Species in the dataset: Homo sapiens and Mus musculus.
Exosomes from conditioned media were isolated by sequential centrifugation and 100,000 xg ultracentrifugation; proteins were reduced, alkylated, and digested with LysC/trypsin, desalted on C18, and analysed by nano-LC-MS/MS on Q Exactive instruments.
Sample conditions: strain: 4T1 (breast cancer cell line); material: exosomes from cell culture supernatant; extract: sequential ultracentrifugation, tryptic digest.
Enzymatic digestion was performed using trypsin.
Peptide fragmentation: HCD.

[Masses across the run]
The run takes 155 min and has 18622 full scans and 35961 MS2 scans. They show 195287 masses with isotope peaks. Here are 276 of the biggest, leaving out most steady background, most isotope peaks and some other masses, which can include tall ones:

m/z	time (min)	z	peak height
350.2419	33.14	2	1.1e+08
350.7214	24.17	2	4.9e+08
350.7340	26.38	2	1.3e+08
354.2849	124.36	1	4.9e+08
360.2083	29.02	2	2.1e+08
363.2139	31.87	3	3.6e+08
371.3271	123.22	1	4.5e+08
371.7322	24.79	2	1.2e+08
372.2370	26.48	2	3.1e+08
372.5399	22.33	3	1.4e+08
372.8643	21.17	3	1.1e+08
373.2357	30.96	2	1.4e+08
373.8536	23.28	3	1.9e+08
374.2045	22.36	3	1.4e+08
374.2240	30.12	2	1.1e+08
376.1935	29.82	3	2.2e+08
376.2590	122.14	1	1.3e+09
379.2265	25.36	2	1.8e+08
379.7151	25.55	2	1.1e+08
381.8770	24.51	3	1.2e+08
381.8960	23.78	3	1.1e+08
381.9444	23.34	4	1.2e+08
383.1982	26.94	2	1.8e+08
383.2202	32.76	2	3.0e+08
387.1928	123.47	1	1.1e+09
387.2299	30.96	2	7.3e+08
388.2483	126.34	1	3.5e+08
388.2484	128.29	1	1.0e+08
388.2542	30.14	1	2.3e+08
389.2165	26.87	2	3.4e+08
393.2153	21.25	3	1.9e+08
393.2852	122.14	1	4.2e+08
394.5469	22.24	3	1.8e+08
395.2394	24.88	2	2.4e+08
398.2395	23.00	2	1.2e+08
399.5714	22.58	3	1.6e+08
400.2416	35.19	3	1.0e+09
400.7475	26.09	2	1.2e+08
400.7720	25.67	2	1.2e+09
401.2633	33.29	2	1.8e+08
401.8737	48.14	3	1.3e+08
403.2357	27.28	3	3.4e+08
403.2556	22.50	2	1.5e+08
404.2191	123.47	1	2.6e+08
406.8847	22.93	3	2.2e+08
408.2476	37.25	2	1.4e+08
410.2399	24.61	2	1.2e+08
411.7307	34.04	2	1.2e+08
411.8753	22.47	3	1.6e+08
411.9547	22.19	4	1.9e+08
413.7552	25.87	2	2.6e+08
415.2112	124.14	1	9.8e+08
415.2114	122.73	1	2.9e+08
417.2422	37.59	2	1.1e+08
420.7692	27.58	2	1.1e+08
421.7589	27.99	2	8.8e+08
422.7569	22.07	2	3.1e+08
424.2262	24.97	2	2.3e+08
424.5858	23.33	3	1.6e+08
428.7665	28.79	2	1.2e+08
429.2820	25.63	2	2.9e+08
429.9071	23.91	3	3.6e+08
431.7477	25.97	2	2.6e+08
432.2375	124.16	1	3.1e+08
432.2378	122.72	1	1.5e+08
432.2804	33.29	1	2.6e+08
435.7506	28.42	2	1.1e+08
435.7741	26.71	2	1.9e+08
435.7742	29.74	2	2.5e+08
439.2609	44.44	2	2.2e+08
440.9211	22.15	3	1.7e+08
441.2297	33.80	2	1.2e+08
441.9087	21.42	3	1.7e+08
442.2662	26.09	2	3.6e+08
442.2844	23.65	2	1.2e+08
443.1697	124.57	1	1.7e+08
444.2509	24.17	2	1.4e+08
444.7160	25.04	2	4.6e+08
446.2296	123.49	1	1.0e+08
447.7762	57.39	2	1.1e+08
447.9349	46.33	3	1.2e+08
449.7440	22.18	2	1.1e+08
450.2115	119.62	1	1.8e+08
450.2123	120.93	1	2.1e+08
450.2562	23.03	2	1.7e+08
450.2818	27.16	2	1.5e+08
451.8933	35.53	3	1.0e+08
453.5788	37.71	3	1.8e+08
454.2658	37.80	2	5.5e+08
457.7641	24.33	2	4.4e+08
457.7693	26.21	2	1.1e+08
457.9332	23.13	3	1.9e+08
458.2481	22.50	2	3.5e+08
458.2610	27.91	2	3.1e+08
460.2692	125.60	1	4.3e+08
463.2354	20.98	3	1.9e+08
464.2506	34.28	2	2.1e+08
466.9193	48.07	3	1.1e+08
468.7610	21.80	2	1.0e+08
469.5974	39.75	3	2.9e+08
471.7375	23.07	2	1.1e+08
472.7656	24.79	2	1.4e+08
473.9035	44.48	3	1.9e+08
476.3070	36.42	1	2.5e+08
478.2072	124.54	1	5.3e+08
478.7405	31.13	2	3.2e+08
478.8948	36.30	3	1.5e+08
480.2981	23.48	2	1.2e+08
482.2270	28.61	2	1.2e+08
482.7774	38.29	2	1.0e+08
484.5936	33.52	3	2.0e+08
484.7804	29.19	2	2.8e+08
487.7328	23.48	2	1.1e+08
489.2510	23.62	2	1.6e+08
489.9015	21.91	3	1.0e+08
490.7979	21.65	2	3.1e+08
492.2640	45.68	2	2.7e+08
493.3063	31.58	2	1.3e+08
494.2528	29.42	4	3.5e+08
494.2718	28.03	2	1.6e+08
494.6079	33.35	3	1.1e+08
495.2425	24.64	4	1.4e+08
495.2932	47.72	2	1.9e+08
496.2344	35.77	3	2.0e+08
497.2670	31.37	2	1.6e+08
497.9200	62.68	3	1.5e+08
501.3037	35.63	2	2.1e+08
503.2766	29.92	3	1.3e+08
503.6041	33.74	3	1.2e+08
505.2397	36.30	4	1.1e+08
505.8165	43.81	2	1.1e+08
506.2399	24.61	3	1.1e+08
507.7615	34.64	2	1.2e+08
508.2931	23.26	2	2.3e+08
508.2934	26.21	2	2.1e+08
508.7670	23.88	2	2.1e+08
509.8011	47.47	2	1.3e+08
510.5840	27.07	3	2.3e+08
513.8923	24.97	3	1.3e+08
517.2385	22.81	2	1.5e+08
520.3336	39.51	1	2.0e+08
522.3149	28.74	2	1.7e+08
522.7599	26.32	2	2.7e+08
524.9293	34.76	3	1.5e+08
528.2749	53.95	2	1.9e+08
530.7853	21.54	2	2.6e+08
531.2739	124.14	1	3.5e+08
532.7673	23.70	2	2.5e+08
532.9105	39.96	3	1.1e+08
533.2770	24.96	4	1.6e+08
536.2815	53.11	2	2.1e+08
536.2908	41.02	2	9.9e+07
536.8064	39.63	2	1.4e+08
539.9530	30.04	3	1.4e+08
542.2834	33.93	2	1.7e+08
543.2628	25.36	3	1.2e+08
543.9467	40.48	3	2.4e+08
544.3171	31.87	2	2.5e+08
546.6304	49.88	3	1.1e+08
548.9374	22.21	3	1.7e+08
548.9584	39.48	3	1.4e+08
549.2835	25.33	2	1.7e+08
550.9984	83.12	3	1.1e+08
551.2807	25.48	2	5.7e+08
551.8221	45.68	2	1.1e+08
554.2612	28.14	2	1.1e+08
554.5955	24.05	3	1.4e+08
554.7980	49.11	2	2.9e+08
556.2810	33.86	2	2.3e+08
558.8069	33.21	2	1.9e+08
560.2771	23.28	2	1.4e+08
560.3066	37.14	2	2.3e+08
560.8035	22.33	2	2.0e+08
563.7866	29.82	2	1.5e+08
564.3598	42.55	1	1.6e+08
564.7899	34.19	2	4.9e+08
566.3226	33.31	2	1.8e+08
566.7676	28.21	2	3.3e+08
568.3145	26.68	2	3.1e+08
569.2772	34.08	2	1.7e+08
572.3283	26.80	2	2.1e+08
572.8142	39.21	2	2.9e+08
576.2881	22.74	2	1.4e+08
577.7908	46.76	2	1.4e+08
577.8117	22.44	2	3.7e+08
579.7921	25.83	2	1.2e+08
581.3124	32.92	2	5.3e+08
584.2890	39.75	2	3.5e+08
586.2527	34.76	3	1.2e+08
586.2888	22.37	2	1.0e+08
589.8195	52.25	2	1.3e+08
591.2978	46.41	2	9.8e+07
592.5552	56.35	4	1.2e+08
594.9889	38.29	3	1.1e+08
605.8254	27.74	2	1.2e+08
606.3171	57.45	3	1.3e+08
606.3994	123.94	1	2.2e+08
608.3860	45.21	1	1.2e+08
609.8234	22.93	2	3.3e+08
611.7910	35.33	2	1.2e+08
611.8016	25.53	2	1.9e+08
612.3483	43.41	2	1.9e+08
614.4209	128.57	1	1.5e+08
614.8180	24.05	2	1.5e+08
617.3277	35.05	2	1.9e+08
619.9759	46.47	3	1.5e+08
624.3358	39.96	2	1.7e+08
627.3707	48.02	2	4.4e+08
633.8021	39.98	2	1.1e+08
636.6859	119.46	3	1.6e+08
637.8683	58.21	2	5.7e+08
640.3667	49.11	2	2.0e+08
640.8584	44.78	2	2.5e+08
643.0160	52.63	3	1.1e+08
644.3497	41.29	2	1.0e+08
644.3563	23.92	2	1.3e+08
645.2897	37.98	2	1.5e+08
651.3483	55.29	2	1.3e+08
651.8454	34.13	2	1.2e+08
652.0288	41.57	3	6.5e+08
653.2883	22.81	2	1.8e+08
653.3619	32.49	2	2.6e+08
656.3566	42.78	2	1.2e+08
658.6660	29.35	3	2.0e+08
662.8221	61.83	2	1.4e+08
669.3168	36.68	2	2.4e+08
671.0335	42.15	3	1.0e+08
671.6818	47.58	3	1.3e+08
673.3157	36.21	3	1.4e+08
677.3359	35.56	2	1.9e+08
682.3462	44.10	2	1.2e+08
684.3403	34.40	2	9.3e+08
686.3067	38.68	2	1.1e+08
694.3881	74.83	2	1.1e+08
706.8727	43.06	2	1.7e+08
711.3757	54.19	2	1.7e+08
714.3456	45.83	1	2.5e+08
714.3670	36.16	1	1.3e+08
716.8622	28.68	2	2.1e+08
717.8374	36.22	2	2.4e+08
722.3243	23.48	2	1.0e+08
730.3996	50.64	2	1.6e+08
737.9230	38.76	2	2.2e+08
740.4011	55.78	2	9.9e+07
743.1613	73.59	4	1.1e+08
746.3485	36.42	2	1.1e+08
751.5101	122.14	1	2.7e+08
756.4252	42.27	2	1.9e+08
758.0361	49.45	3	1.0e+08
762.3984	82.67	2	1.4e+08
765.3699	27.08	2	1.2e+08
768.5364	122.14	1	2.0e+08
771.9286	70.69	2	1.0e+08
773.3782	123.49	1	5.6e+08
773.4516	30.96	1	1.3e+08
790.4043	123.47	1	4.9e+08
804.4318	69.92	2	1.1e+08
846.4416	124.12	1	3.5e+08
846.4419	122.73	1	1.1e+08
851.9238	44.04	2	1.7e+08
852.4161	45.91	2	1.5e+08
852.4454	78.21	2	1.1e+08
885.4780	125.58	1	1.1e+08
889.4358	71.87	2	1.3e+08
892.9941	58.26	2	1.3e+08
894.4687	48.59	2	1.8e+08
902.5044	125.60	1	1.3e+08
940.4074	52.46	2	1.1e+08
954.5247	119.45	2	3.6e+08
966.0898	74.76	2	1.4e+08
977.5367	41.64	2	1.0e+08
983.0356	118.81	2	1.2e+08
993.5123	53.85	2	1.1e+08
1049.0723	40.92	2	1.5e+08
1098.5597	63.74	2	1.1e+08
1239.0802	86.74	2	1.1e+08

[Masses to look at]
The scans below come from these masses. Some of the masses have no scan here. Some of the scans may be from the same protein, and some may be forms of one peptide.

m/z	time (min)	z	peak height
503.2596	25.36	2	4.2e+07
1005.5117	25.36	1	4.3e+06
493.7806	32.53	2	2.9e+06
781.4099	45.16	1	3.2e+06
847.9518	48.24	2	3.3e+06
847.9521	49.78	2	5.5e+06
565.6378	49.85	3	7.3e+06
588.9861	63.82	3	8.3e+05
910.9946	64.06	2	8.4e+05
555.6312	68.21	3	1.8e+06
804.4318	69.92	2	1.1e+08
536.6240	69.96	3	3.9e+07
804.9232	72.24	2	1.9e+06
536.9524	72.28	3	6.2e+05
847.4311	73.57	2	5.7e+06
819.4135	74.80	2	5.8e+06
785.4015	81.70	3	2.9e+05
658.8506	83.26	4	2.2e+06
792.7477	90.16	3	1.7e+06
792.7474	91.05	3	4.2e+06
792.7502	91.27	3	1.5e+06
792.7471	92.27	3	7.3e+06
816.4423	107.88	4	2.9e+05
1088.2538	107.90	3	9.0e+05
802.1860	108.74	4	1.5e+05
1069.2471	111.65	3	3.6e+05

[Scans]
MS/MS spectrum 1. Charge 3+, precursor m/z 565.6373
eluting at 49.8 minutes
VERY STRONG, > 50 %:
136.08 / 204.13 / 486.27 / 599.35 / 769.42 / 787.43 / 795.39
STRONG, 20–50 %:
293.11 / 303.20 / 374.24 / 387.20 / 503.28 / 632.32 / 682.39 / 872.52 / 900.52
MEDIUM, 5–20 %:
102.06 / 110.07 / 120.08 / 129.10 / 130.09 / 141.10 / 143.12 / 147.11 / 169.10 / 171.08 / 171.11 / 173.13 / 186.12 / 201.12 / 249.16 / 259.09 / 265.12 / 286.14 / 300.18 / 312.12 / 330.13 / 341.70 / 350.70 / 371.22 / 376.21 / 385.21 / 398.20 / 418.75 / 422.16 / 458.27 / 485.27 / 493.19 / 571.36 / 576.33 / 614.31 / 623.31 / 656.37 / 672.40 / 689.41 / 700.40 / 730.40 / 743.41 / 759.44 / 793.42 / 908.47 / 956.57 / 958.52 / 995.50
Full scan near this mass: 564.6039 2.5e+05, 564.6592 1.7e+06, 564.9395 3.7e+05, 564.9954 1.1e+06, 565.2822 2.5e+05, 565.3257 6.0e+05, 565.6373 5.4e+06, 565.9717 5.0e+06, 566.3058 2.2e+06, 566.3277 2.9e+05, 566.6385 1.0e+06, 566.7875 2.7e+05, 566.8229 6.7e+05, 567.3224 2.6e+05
Peaks accounted for: nothing assigned
Peptide: no peptide assigned

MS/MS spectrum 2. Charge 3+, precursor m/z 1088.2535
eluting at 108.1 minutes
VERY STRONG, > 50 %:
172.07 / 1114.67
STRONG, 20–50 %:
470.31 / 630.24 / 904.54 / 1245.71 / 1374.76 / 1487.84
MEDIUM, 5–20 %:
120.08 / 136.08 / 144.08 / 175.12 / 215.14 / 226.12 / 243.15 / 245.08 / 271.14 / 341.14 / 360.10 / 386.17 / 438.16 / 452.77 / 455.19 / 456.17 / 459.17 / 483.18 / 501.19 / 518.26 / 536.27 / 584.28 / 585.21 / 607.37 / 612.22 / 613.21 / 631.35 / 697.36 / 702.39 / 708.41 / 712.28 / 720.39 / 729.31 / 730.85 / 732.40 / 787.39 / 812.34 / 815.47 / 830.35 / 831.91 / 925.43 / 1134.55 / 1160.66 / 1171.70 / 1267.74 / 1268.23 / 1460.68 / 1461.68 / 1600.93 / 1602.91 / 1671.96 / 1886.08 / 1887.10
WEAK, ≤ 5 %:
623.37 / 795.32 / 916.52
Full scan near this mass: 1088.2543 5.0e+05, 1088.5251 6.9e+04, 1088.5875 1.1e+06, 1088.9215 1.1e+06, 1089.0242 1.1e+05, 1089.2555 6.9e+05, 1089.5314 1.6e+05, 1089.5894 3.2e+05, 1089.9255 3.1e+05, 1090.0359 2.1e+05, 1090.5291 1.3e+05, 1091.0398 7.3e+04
Peaks accounted for: 175.12 [y1], 470.31 [y4], 607.37 [y5], 708.41 [y6], 904.54 [y8], 452.77 [y8(2+)], 1114.67 [y10], 1245.71 [y11], 1374.76 [y12], 1487.84 [y13], 1600.93 [y14], 1671.96 [y15], 1886.08 [y17], 1160.66 [y21(2+)], 172.07 [b2], 271.14 [b3], 386.17 [b4], 501.19 [b5], 630.24 [b6], 729.31 [b7], 830.35 [b8], 483.18 [b5-18], 612.22 [b6-18], 812.34 [b8-18], 925.43 [b9-18], 1460.68 [b14-18], 144.08 [a2], 243.15 [a3], 215.14 [int TL], 245.08 [int DE], 360.10 [int DDE], 459.17 [int VDDE], 136.08 [immonium Y], 1461.68 [b14-18+i]
Peptide: [Carbamidomethyl]-GGVDDEVTLSAYITIALLEMPLPVTHPVVR
Confidence: 70%

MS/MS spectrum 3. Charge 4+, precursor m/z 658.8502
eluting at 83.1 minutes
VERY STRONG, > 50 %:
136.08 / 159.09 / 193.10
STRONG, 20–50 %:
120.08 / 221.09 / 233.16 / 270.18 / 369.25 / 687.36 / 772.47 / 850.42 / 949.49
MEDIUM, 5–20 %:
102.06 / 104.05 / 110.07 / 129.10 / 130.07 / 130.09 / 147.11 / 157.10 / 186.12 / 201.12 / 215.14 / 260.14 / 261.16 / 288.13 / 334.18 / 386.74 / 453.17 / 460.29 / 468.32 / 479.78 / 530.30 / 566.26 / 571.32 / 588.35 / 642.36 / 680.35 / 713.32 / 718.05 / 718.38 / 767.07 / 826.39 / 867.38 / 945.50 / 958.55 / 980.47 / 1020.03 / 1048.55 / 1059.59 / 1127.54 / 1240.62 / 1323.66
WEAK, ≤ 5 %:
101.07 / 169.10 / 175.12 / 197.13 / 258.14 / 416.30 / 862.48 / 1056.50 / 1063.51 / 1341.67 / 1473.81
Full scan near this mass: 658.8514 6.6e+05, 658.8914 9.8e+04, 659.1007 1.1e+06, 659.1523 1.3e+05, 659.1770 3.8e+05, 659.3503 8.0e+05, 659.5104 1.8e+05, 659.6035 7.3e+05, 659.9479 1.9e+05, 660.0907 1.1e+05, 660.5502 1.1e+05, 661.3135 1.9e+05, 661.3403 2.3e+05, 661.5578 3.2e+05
Peaks accounted for: 147.11 [y1], 460.29 [y3], 588.35 [y4], 772.47 [y6], 386.74 [y6(2+)], 958.55 [y7], 479.78 [y7(2+)], 1059.59 [y8], 530.30 [y8(2+)], 1473.81 [y12], 862.48 [y14(2+)], 1020.03 [y17(2+)], 680.35 [y17(3+)], 718.05 [y18(3+)], 767.07 [y19(3+)], 221.09 [b2], 334.18 [b3], 129.10 [y1-18], 130.09 [y1-17], 258.14 [y2-17], 571.32 [y4-17], 642.36 [y5-17], 193.10 [a2], 197.13 [int IT-18], 215.14 [int IT], 233.16 [int IF-28], 260.14 [int TW-28], 261.16 [int IF], 288.13 [int TW], 453.17 [int DEAH], 101.07 [immonium Q], 102.06 [immonium E], 110.07 [immonium H], 120.08 [immonium F], 136.08 [immonium Y], 159.09 [immonium W], 718.38 [y18(3+)+i]
Peptide: GYIFIDEAHITEALTWLAQK[Carbamidomethyl]QK
Confidence: 75%

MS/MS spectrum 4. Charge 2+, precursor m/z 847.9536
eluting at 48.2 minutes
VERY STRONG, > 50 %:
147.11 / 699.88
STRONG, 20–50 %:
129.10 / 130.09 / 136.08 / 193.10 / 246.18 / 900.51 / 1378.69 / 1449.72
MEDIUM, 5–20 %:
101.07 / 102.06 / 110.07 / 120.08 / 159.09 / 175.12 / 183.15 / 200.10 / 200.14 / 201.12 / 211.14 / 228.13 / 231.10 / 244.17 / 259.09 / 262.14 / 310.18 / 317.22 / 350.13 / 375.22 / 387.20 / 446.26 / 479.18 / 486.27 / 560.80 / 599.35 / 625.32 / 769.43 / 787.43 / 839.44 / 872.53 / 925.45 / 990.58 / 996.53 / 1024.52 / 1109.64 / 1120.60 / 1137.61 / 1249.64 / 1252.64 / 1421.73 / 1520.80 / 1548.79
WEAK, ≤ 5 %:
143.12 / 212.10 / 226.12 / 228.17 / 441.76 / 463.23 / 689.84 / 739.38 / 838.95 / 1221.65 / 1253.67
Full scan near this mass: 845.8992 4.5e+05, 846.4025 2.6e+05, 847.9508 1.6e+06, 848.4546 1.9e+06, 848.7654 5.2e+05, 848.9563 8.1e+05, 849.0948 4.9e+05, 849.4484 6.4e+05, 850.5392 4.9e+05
Peaks accounted for: nothing assigned
Peptide: unidentified

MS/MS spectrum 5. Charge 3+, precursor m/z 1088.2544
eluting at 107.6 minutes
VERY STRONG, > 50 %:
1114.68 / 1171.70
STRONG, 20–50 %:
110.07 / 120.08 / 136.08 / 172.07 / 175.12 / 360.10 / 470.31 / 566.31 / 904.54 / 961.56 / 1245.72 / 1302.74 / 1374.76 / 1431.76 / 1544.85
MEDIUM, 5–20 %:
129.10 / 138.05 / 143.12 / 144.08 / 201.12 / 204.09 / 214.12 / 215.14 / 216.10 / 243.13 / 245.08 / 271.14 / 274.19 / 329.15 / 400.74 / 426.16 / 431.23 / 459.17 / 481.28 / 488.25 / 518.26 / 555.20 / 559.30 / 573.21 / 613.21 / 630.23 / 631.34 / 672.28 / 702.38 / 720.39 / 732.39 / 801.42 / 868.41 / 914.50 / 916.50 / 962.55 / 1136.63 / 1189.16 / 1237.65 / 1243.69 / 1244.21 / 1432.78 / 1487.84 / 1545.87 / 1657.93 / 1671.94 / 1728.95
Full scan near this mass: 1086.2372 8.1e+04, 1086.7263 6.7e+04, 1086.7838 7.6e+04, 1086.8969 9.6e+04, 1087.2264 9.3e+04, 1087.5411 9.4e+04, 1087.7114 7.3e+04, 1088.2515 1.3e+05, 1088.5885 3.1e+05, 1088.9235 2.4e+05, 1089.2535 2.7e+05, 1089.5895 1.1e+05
Peaks accounted for: nothing assigned
Peptide: no reliable match

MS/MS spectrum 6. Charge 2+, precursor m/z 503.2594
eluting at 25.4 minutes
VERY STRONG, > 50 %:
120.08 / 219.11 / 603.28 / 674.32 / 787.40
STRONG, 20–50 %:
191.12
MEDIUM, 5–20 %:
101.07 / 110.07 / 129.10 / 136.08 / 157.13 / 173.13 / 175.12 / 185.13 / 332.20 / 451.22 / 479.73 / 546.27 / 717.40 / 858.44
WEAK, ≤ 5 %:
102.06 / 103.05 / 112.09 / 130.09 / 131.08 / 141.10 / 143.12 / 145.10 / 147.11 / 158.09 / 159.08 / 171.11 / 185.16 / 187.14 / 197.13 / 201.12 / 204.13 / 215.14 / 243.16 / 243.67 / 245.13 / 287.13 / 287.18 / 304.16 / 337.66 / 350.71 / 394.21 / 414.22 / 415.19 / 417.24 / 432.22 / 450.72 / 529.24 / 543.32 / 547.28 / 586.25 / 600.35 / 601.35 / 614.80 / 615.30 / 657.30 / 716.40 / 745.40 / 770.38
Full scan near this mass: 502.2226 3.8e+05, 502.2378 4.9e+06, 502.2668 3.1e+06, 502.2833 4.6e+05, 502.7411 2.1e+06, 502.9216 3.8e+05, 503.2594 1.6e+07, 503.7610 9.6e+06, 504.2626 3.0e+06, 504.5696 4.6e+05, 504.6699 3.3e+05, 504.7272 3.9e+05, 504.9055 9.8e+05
Peaks accounted for: 175.12 [y1], 304.16 [y2], 432.22 [y3], 546.27 [y4], 603.28 [y5], 674.32 [y6], 337.66 [y6(2+)], 787.40 [y7], 394.21 [y7(2+)], 858.44 [y8], 219.11 [b2], 332.20 [b3], 158.09 [y1-17], 287.13 [y2-17], 415.19 [y3-17], 529.24 [y4-17], 586.25 [y5-17], 657.30 [y6-17], 770.38 [y7-17], 191.12 [a2], 157.13 [int AL-28], 185.13 [int AL], 101.07 [immonium Q], 102.06 [immonium E], 112.09 [immonium R-17], 120.08 [immonium F]
Peptide: FALAGNQER
Confidence: 99%

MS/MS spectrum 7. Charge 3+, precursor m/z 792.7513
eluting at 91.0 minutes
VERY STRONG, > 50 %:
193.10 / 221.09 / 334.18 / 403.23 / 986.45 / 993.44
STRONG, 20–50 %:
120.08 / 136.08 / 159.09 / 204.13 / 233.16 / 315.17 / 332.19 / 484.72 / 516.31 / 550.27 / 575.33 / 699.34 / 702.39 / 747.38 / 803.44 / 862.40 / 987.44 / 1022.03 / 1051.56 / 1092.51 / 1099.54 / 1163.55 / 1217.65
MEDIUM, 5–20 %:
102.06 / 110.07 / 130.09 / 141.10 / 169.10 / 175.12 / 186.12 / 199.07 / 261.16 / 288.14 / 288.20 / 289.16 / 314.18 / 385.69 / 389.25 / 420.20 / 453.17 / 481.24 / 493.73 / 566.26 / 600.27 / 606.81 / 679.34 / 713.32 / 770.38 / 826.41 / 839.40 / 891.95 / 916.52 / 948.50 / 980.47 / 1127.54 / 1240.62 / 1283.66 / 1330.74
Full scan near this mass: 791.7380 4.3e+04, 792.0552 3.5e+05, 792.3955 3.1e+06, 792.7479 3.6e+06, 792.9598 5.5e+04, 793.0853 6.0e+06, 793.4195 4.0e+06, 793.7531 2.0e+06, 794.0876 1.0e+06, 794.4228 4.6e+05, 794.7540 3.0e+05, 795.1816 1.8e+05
Peaks accounted for: nothing assigned
Peptide: unassigned

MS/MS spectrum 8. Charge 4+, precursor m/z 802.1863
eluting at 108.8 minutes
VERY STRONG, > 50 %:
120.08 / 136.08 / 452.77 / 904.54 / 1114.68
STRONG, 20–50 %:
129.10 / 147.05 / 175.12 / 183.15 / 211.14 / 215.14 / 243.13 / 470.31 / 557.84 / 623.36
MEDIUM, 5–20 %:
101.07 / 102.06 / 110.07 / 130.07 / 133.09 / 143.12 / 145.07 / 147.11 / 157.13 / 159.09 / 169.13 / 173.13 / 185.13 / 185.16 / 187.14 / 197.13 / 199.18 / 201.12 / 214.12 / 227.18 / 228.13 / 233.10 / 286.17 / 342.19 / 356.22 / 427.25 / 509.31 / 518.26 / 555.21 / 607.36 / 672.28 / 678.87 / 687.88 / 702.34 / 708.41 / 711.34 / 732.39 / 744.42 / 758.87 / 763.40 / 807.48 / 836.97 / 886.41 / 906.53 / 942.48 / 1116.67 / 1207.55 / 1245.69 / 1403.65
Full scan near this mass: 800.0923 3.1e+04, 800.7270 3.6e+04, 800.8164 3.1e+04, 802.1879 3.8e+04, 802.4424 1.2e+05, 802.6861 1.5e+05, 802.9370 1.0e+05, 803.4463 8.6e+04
Peaks accounted for: 175.12 [y1], 470.31 [y4], 607.36 [y5], 708.41 [y6], 807.48 [y7], 904.54 [y8], 452.77 [y8(2+)], 509.31 [y9(2+)], 1114.68 [y10], 557.84 [y10(2+)], 1245.69 [y11], 623.36 [y11(2+)], 687.88 [y12(2+)], 744.42 [y13(2+)], 214.12 [b3], 672.28 [b7], 886.41 [b9], 1207.55 [b12], 678.87 [y12-18(2+)], 555.21 [b6-18], 1403.65 [b14-18], 157.13 [int IA-28], 169.13 [int PV-28], 173.13 [int VT-28], 183.15 [int PL-28], 185.13 [int IA], 187.14 [int TL-28], 197.13 [int PV], 199.18 [int LL-28], 201.12 [int VT], 211.14 [int PL], 215.14 [int TL], 227.18 [int LL], 243.13 [int LE], 286.17 [int TIA], 342.19 [int MPL], 356.22 [int LLE], 427.25 [int ALLE], 102.06 [immonium E], 110.07 [immonium H], 136.08 [immonium Y]
Peptide: GGVDDEVTLSAYITIALLEMPLPVTHPVVR
Confidence: 99%

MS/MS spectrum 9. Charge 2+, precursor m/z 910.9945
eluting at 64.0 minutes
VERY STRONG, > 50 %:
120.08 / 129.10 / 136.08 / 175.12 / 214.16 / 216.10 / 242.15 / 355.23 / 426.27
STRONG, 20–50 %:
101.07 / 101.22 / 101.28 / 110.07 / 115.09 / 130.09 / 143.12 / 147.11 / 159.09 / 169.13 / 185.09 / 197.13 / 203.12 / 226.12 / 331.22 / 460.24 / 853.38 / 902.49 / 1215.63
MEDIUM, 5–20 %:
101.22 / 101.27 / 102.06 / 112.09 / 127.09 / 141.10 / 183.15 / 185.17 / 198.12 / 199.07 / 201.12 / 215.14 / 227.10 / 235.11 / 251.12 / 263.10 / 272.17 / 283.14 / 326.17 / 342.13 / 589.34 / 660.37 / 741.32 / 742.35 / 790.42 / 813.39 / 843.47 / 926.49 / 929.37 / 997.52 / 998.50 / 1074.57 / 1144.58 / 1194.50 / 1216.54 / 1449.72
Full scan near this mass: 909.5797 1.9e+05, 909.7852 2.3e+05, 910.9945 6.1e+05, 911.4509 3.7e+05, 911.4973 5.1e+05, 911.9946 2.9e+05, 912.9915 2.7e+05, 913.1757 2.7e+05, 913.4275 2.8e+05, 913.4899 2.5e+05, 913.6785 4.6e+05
Peaks accounted for: 175.12 [y1], 331.22 [y2], 790.42 [y14(2+)], 242.15 [b2], 355.23 [b3], 426.27 [b4], 589.34 [b5], 660.37 [b6], 813.39 [y7-17], 926.49 [y8-17], 997.52 [y9-17], 1144.58 [y10-17], 1215.63 [y11-17], 1449.72 [y13-17], 101.07 [a1], 214.16 [a2], 902.49 [precursor-17(2+)], 235.11 [int AY], 102.06 [immonium E], 112.09 [immonium R-17], 120.08 [immonium F], 136.08 [immonium Y]
Peptide: [Carbamidomethyl]-ALLAYAFALAGNQERR
Confidence: 40%

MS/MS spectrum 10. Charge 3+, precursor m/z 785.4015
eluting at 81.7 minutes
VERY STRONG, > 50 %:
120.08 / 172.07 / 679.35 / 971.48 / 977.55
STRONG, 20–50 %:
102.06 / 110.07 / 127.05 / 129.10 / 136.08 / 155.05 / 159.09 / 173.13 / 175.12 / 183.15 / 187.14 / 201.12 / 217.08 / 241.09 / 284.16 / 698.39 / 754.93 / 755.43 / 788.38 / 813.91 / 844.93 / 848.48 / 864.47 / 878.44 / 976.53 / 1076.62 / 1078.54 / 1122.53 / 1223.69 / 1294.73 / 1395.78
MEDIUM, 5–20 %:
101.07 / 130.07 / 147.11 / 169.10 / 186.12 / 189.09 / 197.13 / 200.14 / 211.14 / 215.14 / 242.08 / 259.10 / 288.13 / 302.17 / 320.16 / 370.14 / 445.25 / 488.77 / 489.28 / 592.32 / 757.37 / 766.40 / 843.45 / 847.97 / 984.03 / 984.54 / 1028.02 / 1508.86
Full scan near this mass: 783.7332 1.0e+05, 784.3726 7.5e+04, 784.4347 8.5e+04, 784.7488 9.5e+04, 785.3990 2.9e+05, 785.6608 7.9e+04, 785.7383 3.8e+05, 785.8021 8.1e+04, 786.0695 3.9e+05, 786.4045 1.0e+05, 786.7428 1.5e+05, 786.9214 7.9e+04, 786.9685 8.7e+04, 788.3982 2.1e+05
Peaks accounted for: 175.12 [y1], 445.25 [y4], 592.32 [y5], 679.35 [y6], 864.47 [y7], 977.55 [y8], 489.28 [y8(2+)], 1076.62 [y9], 1223.69 [y10], 1294.73 [y11], 1395.78 [y12], 698.39 [y12(2+)], 1508.86 [y13], 754.93 [y13(2+)], 847.97 [y14(2+)], 984.03 [y17(2+)], 172.07 [b2], 259.10 [b3], 155.05 [b2-17], 241.09 [b3-18], 242.08 [b3-17], 370.14 [b4-18], 187.14 [int LT-28], 189.09 [int SE-28], 197.13 [int LT-18], 215.14 [int LT], 217.08 [int SE], 288.13 [int TW], 320.16 [int TAF], 101.07 [immonium Q], 102.06 [immonium E], 120.08 [immonium F], 159.09 [immonium W], 755.43 [y13(2+)+i], 848.48 [y14(2+)+i], 984.54 [y17(2+)+i]
Peptide: GNSEGNTWLTAFVLK[Carbamidomethyl]SFAQAR
Confidence: 90%

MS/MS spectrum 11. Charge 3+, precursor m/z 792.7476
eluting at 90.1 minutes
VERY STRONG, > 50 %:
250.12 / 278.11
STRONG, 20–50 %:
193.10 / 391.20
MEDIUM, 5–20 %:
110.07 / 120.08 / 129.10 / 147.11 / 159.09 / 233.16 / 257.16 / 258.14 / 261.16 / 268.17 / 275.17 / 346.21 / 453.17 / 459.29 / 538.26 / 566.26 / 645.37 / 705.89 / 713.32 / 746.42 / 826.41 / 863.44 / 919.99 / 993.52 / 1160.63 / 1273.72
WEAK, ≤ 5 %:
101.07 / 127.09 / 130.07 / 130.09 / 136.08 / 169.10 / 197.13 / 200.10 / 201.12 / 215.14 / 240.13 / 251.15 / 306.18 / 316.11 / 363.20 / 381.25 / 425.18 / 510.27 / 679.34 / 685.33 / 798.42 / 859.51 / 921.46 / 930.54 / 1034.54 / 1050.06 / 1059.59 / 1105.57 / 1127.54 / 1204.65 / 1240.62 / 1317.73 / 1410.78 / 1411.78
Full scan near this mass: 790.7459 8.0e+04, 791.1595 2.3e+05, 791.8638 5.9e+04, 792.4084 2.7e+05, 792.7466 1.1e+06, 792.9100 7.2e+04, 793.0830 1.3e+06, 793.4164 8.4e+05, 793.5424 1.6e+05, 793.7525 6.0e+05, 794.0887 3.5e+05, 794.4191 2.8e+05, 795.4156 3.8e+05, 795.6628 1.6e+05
Peaks accounted for: 147.11 [y1], 275.17 [y2], 346.21 [y3], 459.29 [y4], 645.37 [y5], 746.42 [y6], 859.51 [y7], 930.54 [y8], 1059.59 [y9], 1160.63 [y10], 1273.72 [y11], 1410.78 [y12], 705.89 [y12(2+)], 863.44 [y15(2+)], 919.99 [y16(2+)], 993.52 [y17(2+)], 1050.06 [y18(2+)], 278.11 [b2], 391.20 [b3], 538.26 [b4], 129.10 [y1-18], 130.09 [y1-17], 257.16 [y2-18], 258.14 [y2-17], 250.12 [a2], 363.20 [a3], 510.27 [a4], 197.13 [int IT-18], 200.10 [int AQ], 215.14 [int IT], 233.16 [int IF-28], 251.15 [int HI], 261.16 [int IF], 316.11 [int DEA], 453.17 [int DEAH], 101.07 [immonium Q], 110.07 [immonium H], 120.08 [immonium F], 136.08 [immonium Y], 159.09 [immonium W], 1411.78 [y12+i]
Peptide: [Carbamidomethyl]-GYIFIDEAHITEALTWLAQK
Confidence: 70%

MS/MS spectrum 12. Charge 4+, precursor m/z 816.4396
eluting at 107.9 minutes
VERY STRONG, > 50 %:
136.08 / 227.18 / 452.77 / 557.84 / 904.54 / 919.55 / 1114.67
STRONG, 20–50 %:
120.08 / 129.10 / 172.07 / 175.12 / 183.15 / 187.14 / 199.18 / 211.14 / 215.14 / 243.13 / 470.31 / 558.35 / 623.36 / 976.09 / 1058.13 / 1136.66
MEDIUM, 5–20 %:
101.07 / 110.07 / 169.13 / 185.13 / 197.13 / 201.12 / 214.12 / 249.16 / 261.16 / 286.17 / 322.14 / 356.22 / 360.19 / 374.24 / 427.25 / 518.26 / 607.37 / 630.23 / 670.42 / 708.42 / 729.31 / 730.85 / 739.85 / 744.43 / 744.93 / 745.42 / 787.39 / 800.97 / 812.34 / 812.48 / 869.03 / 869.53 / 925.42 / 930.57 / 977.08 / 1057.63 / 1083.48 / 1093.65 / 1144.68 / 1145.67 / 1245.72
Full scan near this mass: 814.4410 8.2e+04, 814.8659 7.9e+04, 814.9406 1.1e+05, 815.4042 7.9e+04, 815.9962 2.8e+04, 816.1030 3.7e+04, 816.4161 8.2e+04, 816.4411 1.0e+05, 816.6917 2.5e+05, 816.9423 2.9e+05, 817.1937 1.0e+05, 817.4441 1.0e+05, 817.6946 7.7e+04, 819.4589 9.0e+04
Peaks accounted for: 175.12 [y1], 470.31 [y4], 607.37 [y5], 708.42 [y6], 904.54 [y8], 452.77 [y8(2+)], 1114.67 [y10], 557.84 [y10(2+)], 1245.72 [y11], 623.36 [y11(2+)], 744.43 [y13(2+)], 800.97 [y14(2+)], 172.07 [b2], 630.23 [b6], 729.31 [b7], 812.34 [b8-18], 169.13 [int PV-28], 183.15 [int PL-28], 185.13 [int IA], 187.14 [int TL-28], 197.13 [int PV], 199.18 [int LL-28], 201.12 [int VT], 211.14 [int PL], 215.14 [int TL], 227.18 [int LL], 243.13 [int LE], 286.17 [int TIA], 322.14 [int SAY], 356.22 [int LLE], 427.25 [int ALLE], 110.07 [immonium H], 136.08 [immonium Y], 744.93 [y13(2+)+i]
Peptide: [Carbamidomethyl]-GGVDDEVTLSAYITIALLEMPLPVTHPVVR
Confidence: 15%
Other possibilities: GGVDDE[Carbamidomethyl]VTLSAYITIALLEMPLPVTHPVVR 5%; GGVD[Carbamidomethyl]DEVTLSAYITIALLEMPLPVTHPVVR 5%; GGVDD[Carbamidomethyl]EVTLSAYITIALLEMPLPVTHPVVR 5%
Positional isomers that this scan does not fully resolve.

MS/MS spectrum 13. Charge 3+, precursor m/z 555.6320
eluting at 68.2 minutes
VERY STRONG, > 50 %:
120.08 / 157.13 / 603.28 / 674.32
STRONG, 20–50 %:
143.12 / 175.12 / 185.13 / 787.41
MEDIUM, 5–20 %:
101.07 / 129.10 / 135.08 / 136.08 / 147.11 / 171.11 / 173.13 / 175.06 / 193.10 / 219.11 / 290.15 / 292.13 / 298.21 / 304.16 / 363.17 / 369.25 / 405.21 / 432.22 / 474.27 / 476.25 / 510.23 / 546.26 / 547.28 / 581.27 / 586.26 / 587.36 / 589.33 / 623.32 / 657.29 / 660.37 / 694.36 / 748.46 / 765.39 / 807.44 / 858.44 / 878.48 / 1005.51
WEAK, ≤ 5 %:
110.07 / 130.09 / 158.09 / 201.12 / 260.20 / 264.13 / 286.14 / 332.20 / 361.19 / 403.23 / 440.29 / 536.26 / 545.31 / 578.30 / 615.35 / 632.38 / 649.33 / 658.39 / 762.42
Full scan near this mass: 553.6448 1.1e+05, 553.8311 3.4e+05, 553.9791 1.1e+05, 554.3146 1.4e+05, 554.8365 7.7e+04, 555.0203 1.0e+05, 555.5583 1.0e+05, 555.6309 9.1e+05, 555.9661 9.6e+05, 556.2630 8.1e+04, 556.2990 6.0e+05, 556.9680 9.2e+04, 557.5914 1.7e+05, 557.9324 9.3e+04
Peaks accounted for: nothing assigned
Peptide: unknown

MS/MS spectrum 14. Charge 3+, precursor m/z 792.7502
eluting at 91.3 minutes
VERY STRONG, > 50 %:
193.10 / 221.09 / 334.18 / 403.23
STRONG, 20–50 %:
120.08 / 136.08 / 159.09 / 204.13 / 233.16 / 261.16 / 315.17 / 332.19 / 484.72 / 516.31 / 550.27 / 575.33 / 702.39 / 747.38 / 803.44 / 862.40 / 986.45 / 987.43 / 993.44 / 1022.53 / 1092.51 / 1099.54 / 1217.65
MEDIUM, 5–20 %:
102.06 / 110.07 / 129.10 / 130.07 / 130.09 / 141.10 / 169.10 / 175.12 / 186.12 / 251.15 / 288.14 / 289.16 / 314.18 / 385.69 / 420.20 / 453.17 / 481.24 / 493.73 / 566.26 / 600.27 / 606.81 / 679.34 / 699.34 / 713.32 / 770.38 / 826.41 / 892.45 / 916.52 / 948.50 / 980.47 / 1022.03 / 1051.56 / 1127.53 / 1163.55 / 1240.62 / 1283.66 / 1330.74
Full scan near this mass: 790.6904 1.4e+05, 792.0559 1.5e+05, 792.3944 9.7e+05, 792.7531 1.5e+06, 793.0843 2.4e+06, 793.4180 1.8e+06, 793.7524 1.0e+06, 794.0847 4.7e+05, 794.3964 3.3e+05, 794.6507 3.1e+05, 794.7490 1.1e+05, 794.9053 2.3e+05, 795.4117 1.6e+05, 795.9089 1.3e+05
Peaks accounted for: nothing assigned
Peptide: no reliable match

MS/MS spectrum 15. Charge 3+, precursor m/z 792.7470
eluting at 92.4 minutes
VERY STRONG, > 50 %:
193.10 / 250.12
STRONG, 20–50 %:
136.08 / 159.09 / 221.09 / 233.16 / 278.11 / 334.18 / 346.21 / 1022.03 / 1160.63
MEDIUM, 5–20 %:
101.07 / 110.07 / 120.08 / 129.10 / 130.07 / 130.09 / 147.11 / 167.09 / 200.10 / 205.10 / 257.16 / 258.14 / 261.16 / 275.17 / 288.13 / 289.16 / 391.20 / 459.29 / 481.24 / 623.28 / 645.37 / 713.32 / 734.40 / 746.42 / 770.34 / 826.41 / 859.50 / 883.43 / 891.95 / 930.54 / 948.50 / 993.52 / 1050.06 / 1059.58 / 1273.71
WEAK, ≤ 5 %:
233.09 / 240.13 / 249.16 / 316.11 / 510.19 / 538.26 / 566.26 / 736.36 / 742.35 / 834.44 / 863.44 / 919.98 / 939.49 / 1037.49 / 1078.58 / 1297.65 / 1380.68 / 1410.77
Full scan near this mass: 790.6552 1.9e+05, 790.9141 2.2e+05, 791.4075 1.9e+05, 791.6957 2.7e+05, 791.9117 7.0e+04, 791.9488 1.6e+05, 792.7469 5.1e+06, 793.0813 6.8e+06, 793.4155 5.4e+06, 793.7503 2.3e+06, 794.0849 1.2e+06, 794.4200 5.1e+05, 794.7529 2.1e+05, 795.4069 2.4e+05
Peaks accounted for: 147.11 [y1], 275.17 [y2], 346.21 [y3], 459.29 [y4], 645.37 [y5], 746.42 [y6], 859.50 [y7], 930.54 [y8], 1059.58 [y9], 1160.63 [y10], 1273.71 [y11], 734.40 [y12(2+)], 834.44 [y14(2+)], 891.95 [y15(2+)], 948.50 [y16(2+)], 1022.03 [y17(2+)], 1078.58 [y18(2+)], 221.09 [b2], 334.18 [b3], 481.24 [b4], 129.10 [y1-18], 130.09 [y1-17], 257.16 [y2-18], 258.14 [y2-17], 883.43 [y15-17(2+)], 939.49 [y16-18(2+)], 193.10 [a2], 200.10 [int AQ], 233.16 [int IF-28], 261.16 [int IF], 288.13 [int TW], 316.11 [int DEA], 510.19 [int DEAH[Carbamidomethyl]], 538.26 [int H[Carbamidomethyl]ITE], 101.07 [immonium Q], 110.07 [immonium H], 120.08 [immonium F], 136.08 [immonium Y], 159.09 [immonium W]
Peptide: GYIFIDEAH[Carbamidomethyl]ITEALTWLAQK
Confidence: 65%
Other possibilities: GYIFIDE[Carbamidomethyl]AHITEALTWLAQK 10%
Positional isomers that this scan does not fully resolve.

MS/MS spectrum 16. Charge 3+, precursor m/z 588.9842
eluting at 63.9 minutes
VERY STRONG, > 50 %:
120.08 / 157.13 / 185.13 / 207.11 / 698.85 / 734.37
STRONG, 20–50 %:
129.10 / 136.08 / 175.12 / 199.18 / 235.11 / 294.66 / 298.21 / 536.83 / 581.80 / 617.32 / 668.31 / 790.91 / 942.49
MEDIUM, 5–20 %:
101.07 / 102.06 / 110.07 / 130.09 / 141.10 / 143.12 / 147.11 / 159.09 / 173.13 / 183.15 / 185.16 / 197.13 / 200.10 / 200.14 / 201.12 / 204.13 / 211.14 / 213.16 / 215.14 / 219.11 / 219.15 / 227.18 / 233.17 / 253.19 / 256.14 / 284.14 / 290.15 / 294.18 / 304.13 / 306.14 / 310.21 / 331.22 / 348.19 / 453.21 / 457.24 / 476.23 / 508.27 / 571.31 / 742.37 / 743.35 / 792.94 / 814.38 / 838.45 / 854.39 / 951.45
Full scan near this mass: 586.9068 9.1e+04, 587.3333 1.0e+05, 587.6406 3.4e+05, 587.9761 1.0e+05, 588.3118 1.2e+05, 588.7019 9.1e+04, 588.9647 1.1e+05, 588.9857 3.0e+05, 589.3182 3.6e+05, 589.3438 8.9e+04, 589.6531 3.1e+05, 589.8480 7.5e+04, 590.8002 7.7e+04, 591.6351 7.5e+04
Peaks accounted for: 175.12 [y1], 331.22 [y2], 294.66 [y4(2+)], 508.27 [y9(2+)], 581.80 [y10(2+)], 617.32 [y11(2+)], 698.85 [y12(2+)], 734.37 [y13(2+)], 790.91 [y14(2+)], 185.13 [b2], 298.21 [b3], 814.38 [y7-17], 838.45 [y15-18(2+)], 157.13 [a2], 199.18 [int LL-28], 207.11 [int AY-28], 219.11 [int AF], 227.18 [int LL], 235.11 [int AY], 290.15 [int AFA], 306.14 [int AYA], 348.19 [int LAY], 453.21 [int AYAF], 101.07 [immonium Q], 102.06 [immonium E], 120.08 [immonium F], 136.08 [immonium Y]
Peptide: ALLAYAFALAGN[Deamidated]QERR
Confidence: 95%

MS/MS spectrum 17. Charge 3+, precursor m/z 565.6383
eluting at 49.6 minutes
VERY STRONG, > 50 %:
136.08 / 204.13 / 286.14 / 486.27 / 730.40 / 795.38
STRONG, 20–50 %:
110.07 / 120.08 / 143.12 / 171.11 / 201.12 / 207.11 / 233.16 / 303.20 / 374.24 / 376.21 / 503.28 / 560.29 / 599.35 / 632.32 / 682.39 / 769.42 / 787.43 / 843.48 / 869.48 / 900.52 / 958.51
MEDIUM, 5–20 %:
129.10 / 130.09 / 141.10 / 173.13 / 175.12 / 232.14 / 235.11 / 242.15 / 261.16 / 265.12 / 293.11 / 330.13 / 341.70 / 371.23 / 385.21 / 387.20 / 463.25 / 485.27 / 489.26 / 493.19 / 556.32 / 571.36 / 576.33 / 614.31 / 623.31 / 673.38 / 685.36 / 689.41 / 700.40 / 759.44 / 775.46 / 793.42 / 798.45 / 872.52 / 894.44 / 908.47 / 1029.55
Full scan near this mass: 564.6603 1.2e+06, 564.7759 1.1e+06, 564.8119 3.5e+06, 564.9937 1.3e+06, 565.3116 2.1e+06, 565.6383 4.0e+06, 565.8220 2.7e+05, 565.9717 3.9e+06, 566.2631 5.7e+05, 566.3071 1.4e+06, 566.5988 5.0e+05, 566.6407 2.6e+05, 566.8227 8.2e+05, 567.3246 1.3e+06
Peaks accounted for: nothing assigned
Peptide: unknown

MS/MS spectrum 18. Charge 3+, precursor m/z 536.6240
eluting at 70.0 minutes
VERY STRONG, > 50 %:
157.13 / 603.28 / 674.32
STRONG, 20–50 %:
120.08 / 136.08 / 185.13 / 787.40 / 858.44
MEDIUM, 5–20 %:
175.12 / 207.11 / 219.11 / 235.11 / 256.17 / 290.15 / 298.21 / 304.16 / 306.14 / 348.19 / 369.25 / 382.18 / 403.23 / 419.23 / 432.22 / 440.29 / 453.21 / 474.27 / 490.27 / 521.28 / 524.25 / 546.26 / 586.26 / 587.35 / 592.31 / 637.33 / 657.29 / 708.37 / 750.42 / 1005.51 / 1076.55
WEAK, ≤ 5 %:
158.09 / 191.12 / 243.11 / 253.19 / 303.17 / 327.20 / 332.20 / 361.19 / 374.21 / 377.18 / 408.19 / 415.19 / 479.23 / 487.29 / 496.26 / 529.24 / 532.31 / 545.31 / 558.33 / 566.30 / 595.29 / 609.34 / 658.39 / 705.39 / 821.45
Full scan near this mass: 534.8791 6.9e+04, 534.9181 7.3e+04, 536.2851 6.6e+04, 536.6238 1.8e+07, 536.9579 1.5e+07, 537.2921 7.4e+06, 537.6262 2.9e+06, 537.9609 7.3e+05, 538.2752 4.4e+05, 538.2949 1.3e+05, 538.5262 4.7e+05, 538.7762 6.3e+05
Against scan 6, the neutral mass is about 602.35 Da heavier. Shared peaks include that scan's y1, y2, y3, y4, y5, y6, y7 and y8. Moved by the same mass: scan 6's b2 to 821.45 (b8 here).
Peaks accounted for: 175.12 [y1], 304.16 [y2], 432.22 [y3], 546.26 [y4], 603.28 [y5], 674.32 [y6], 787.40 [y7], 858.44 [y8], 1005.51 [y9], 1076.55 [y10], 185.13 [b2], 298.21 [b3], 369.25 [b4], 532.31 [b5], 750.42 [b7], 821.45 [b8], 158.09 [y1-17], 415.19 [y3-17], 529.24 [y4-17], 586.26 [y5-17], 657.29 [y6-17], 157.13 [a2], 191.12 [int AF-28], 207.11 [int AY-28], 219.11 [int AF], 235.11 [int AY], 243.11 [int NQ], 256.17 [int ALA], 290.15 [int AFA], 306.14 [int AYA], 332.20 [int FAL], 348.19 [int LAY], 382.18 [int YAF], 403.23 [int AFAL], 419.23 [int LAYA], 453.21 [int AYAF], 120.08 [immonium F], 136.08 [immonium Y]
Peptide: ALLAYAFALAGNQER
Confidence: 99%

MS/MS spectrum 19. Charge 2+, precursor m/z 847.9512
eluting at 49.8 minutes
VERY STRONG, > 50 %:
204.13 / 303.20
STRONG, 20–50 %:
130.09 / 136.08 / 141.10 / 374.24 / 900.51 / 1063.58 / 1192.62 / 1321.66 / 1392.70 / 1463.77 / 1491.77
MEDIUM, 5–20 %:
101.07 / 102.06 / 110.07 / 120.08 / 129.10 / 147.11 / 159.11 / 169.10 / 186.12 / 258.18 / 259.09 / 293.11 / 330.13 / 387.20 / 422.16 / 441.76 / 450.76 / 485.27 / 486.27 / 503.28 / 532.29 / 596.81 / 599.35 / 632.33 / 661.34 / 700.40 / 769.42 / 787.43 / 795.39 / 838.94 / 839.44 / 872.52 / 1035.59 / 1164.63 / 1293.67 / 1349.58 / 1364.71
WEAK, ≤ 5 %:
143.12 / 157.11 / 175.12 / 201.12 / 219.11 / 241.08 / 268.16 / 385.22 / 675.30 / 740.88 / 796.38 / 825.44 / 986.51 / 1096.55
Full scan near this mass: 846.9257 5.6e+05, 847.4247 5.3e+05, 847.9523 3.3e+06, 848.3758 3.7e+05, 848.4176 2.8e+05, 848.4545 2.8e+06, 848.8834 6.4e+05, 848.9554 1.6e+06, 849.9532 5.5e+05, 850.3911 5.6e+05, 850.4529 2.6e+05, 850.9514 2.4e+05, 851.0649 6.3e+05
Peaks accounted for: nothing assigned
Peptide: no peptide assigned

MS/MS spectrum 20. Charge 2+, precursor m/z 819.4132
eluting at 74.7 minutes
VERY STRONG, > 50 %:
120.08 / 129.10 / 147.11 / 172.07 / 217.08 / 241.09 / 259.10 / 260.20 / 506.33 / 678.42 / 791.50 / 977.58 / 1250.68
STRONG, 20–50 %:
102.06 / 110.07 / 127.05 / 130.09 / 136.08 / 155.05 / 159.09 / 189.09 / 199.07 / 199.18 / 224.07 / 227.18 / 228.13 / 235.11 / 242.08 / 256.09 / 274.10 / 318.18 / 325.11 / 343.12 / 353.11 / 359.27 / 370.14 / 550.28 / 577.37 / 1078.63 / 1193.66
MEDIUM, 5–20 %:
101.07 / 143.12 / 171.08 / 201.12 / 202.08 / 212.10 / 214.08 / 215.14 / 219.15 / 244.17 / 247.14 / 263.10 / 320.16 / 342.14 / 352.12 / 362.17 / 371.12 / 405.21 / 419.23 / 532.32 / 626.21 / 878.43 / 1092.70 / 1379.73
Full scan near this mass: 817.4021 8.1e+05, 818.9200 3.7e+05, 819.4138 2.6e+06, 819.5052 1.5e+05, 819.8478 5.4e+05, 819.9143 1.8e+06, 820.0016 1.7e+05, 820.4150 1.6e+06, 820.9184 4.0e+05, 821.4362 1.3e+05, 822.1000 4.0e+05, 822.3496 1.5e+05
Peaks accounted for: 147.11 [y1], 260.20 [y2], 359.27 [y3], 506.33 [y4], 577.37 [y5], 678.42 [y6], 791.50 [y7], 977.58 [y8], 1078.63 [y9], 1193.66 [y10], 1250.68 [y11], 1379.73 [y12], 172.07 [b2], 259.10 [b3], 129.10 [y1-18], 130.09 [y1-17], 155.05 [b2-17], 241.09 [b3-18], 242.08 [b3-17], 370.14 [b4-18], 371.12 [b4-17], 189.09 [int SE-28], 199.07 [int SE-18], 202.08 [int NS], 215.14 [int LT], 217.08 [int SE], 219.15 [int FV-28], 247.14 [int FV], 256.09 [int SEG-18], 274.10 [int SEG], 318.18 [int AFV], 320.16 [int TAF], 419.23 [int TAFV], 102.06 [immonium E], 120.08 [immonium F], 159.09 [immonium W]
Peptide: GNSEGN[Deamidated]TWLTAFVLK
Confidence: 99%

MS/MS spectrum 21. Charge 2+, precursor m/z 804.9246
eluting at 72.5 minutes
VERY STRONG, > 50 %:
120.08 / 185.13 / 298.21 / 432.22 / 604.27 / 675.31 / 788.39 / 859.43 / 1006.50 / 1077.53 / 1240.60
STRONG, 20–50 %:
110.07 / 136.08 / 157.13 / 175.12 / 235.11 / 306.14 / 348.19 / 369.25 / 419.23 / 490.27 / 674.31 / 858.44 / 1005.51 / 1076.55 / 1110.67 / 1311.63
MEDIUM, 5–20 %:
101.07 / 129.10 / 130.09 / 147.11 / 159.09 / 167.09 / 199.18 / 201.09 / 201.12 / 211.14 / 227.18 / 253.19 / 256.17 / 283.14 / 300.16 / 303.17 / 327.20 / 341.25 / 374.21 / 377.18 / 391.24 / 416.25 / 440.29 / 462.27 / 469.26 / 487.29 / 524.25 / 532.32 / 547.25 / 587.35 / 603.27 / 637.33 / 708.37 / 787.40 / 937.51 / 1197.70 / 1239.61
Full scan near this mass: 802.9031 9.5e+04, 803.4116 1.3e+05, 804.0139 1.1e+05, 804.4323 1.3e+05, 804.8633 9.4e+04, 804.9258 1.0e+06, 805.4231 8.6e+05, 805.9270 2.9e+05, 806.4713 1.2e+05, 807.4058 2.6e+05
Against scan 18, this peptide measures about 0.98 Da heavier. Recurring here: that scan's b2, b3, b5, y1 and y3. Shifted by that mass: scan 18's y4 to 547.25, y5 to 604.27, y6 to 675.31, y7 to 788.39, y8 to 859.43.
Peaks accounted for: 175.12 [y1], 432.22 [y3], 547.25 [y4], 604.27 [y5], 675.31 [y6], 788.39 [y7], 859.43 [y8], 1006.50 [y9], 1077.53 [y10], 1240.60 [y11], 1311.63 [y12], 185.13 [b2], 298.21 [b3], 532.32 [b5], 157.13 [a2], 199.18 [int LL-28], 227.18 [int LL], 235.11 [int AY], 256.17 [int ALA], 306.14 [int AYA], 348.19 [int LAY], 419.23 [int LAYA], 101.07 [immonium Q], 120.08 [immonium F], 136.08 [immonium Y]
Peptide: ALLAYAFALAGN[Deamidated]QER
Confidence: 98%

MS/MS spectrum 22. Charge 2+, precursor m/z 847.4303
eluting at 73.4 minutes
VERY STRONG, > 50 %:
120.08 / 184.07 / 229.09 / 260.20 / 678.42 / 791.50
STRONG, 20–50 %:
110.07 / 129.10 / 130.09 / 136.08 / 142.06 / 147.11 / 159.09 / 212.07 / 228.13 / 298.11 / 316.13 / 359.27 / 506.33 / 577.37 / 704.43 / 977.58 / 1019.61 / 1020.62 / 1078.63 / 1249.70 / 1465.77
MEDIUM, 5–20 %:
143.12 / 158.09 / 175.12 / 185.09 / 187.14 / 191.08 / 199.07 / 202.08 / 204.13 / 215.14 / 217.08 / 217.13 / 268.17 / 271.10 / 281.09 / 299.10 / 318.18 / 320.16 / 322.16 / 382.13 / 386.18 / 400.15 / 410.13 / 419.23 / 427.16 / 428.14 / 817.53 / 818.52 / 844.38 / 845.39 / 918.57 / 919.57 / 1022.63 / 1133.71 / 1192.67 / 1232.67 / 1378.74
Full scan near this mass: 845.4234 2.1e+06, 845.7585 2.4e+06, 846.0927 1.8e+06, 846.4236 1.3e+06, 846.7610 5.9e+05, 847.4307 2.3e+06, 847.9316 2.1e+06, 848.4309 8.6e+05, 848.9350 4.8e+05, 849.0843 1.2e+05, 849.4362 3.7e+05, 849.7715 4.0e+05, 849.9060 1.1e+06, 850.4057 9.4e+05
Peaks accounted for: 147.11 [y1], 260.20 [y2], 359.27 [y3], 506.33 [y4], 577.37 [y5], 678.42 [y6], 791.50 [y7], 977.58 [y8], 1078.63 [y9], 1192.67 [y10], 1249.70 [y11], 1378.74 [y12], 1465.77 [y13], 229.09 [b2], 316.13 [b3], 129.10 [y1-18], 130.09 [y1-17], 1232.67 [y11-17], 212.07 [b2-17], 298.11 [b3-18], 299.10 [b3-17], 427.16 [b4-18], 428.14 [b4-17], 184.07 [int NS-18], 187.14 [int LT-28], 199.07 [int SE-18], 202.08 [int NS], 215.14 [int LT], 217.08 [int SE], 318.18 [int AFV], 320.16 [int TAF], 419.23 [int TAFV], 120.08 [immonium F], 159.09 [immonium W]
Peptide: [Carbamidomethyl]-GNSEGNTWLTAFVLK
Confidence: 40%

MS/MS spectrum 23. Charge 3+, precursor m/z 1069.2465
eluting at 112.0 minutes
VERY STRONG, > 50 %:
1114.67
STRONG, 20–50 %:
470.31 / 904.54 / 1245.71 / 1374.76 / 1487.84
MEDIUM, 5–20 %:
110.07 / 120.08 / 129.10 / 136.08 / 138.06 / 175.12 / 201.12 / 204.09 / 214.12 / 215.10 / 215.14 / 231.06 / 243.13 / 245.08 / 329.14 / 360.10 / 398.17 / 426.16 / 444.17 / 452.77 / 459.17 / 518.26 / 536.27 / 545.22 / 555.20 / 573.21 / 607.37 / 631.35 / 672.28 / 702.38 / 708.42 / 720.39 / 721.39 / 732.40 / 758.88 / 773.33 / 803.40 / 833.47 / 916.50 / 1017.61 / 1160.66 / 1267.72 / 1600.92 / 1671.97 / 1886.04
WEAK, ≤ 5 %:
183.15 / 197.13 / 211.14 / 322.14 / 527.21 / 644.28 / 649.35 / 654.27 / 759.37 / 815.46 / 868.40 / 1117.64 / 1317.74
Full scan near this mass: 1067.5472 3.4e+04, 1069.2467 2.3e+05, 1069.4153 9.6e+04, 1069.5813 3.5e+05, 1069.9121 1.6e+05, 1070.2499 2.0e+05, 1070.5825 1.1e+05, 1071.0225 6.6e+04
Same neutral mass as scan 8, in a different charge state, but 3 min later. Recurring here: scan 8's y1, y4, y5, y6, y8, y8(2+), y10 and y11.
Peaks accounted for: 175.12 [y1], 470.31 [y4], 607.37 [y5], 708.42 [y6], 904.54 [y8], 452.77 [y8(2+)], 1017.61 [y9], 1114.67 [y10], 1245.71 [y11], 1374.76 [y12], 1487.84 [y13], 1600.92 [y14], 1671.97 [y15], 1160.66 [y21(2+)], 1267.72 [y23(2+)], 214.12 [b3], 329.14 [b4], 444.17 [b5], 573.21 [b6], 672.28 [b7], 773.33 [b8], 426.16 [b5-18], 555.20 [b6-18], 654.27 [b7-18], 868.40 [b9-18], 545.22 [a6], 183.15 [int PL-28], 197.13 [int PV], 201.12 [int VT], 211.14 [int PL], 215.10 [int VD], 215.14 [int TL], 231.06 [int DD], 243.13 [int LE], 245.08 [int DE], 322.14 [int SAY], 360.10 [int DDE], 459.17 [int VDDE], 110.07 [immonium H], 136.08 [immonium Y]
Peptide: GGVDDEVTLSAYITIALLEMPLPVTHPVVR
Confidence: 99%

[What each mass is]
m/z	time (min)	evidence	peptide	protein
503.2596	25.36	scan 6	FALAGNQER	A2M of Bos taurus, a contaminant
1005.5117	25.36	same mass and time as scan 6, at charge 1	FALAGNQER	A2M of Bos taurus, a contaminant
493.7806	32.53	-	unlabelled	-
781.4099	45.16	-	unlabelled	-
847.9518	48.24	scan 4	unlabelled	-
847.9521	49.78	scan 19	unlabelled	-
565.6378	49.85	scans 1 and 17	unlabelled	-
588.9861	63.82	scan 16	ALLAYAFALAGN[Deamidated]QERR	A2M of Bos taurus, a contaminant
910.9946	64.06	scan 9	[Carbamidomethyl]-ALLAYAFALAGNQERR (only a guess)	A2M of Bos taurus, a contaminant, if the peptide is right
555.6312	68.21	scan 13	unlabelled	-
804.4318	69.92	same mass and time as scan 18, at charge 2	ALLAYAFALAGNQER	A2M of Bos taurus, a contaminant
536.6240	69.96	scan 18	ALLAYAFALAGNQER	A2M of Bos taurus, a contaminant
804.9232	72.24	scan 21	ALLAYAFALAGN[Deamidated]QER	A2M of Bos taurus, a contaminant
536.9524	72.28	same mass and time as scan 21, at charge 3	ALLAYAFALAGN[Deamidated]QER	A2M of Bos taurus, a contaminant
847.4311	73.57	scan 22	[Carbamidomethyl]-GNSEGNTWLTAFVLK (only a guess)	A2M of Bos taurus, a contaminant, if the peptide is right
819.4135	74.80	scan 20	GNSEGN[Deamidated]TWLTAFVLK	A2M of Bos taurus, a contaminant
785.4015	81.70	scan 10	GNSEGNTWLTAFVLK[Carbamidomethyl]SFAQAR	A2M of Bos taurus, a contaminant
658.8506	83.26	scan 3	GYIFIDEAHITEALTWLAQK[Carbamidomethyl]QK (uncertain)	A2M of Bos taurus, a contaminant, if the peptide is right
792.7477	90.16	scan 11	[Carbamidomethyl]-GYIFIDEAHITEALTWLAQK (uncertain)	A2M of Bos taurus, a contaminant, if the peptide is right
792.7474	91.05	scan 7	unlabelled	-
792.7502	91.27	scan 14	unlabelled	-
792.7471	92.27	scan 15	GYIFIDEAH[Carbamidomethyl]ITEALTWLAQK (uncertain)	A2M of Bos taurus, a contaminant, if the peptide is right
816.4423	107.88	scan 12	[Carbamidomethyl]-GGVDDEVTLSAYITIALLEMPLPVTHPVVR (only a guess)	A2M of Bos taurus, a contaminant, if the peptide is right
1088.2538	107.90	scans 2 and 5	[Carbamidomethyl]-GGVDDEVTLSAYITIALLEMPLPVTHPVVR (uncertain)	A2M of Bos taurus, a contaminant, if the peptide is right
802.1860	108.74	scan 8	GGVDDEVTLSAYITIALLEMPLPVTHPVVR	A2M of Bos taurus, a contaminant
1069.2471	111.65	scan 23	GGVDDEVTLSAYITIALLEMPLPVTHPVVR	A2M of Bos taurus, a contaminant

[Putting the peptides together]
- Scans 6, 8, 10, 16, 18, 20, 21 and 23: 6 peptides of Alpha-2-macroglobulin (A2M, Q7SIH1, Bos taurus), a common contaminant. These scans cover residues 1070-1090, 1130-1159 and 1185-1200 of its 1510 residues. Scans 2, 3, 9, 11, 12, 15 and 22 may belong here too.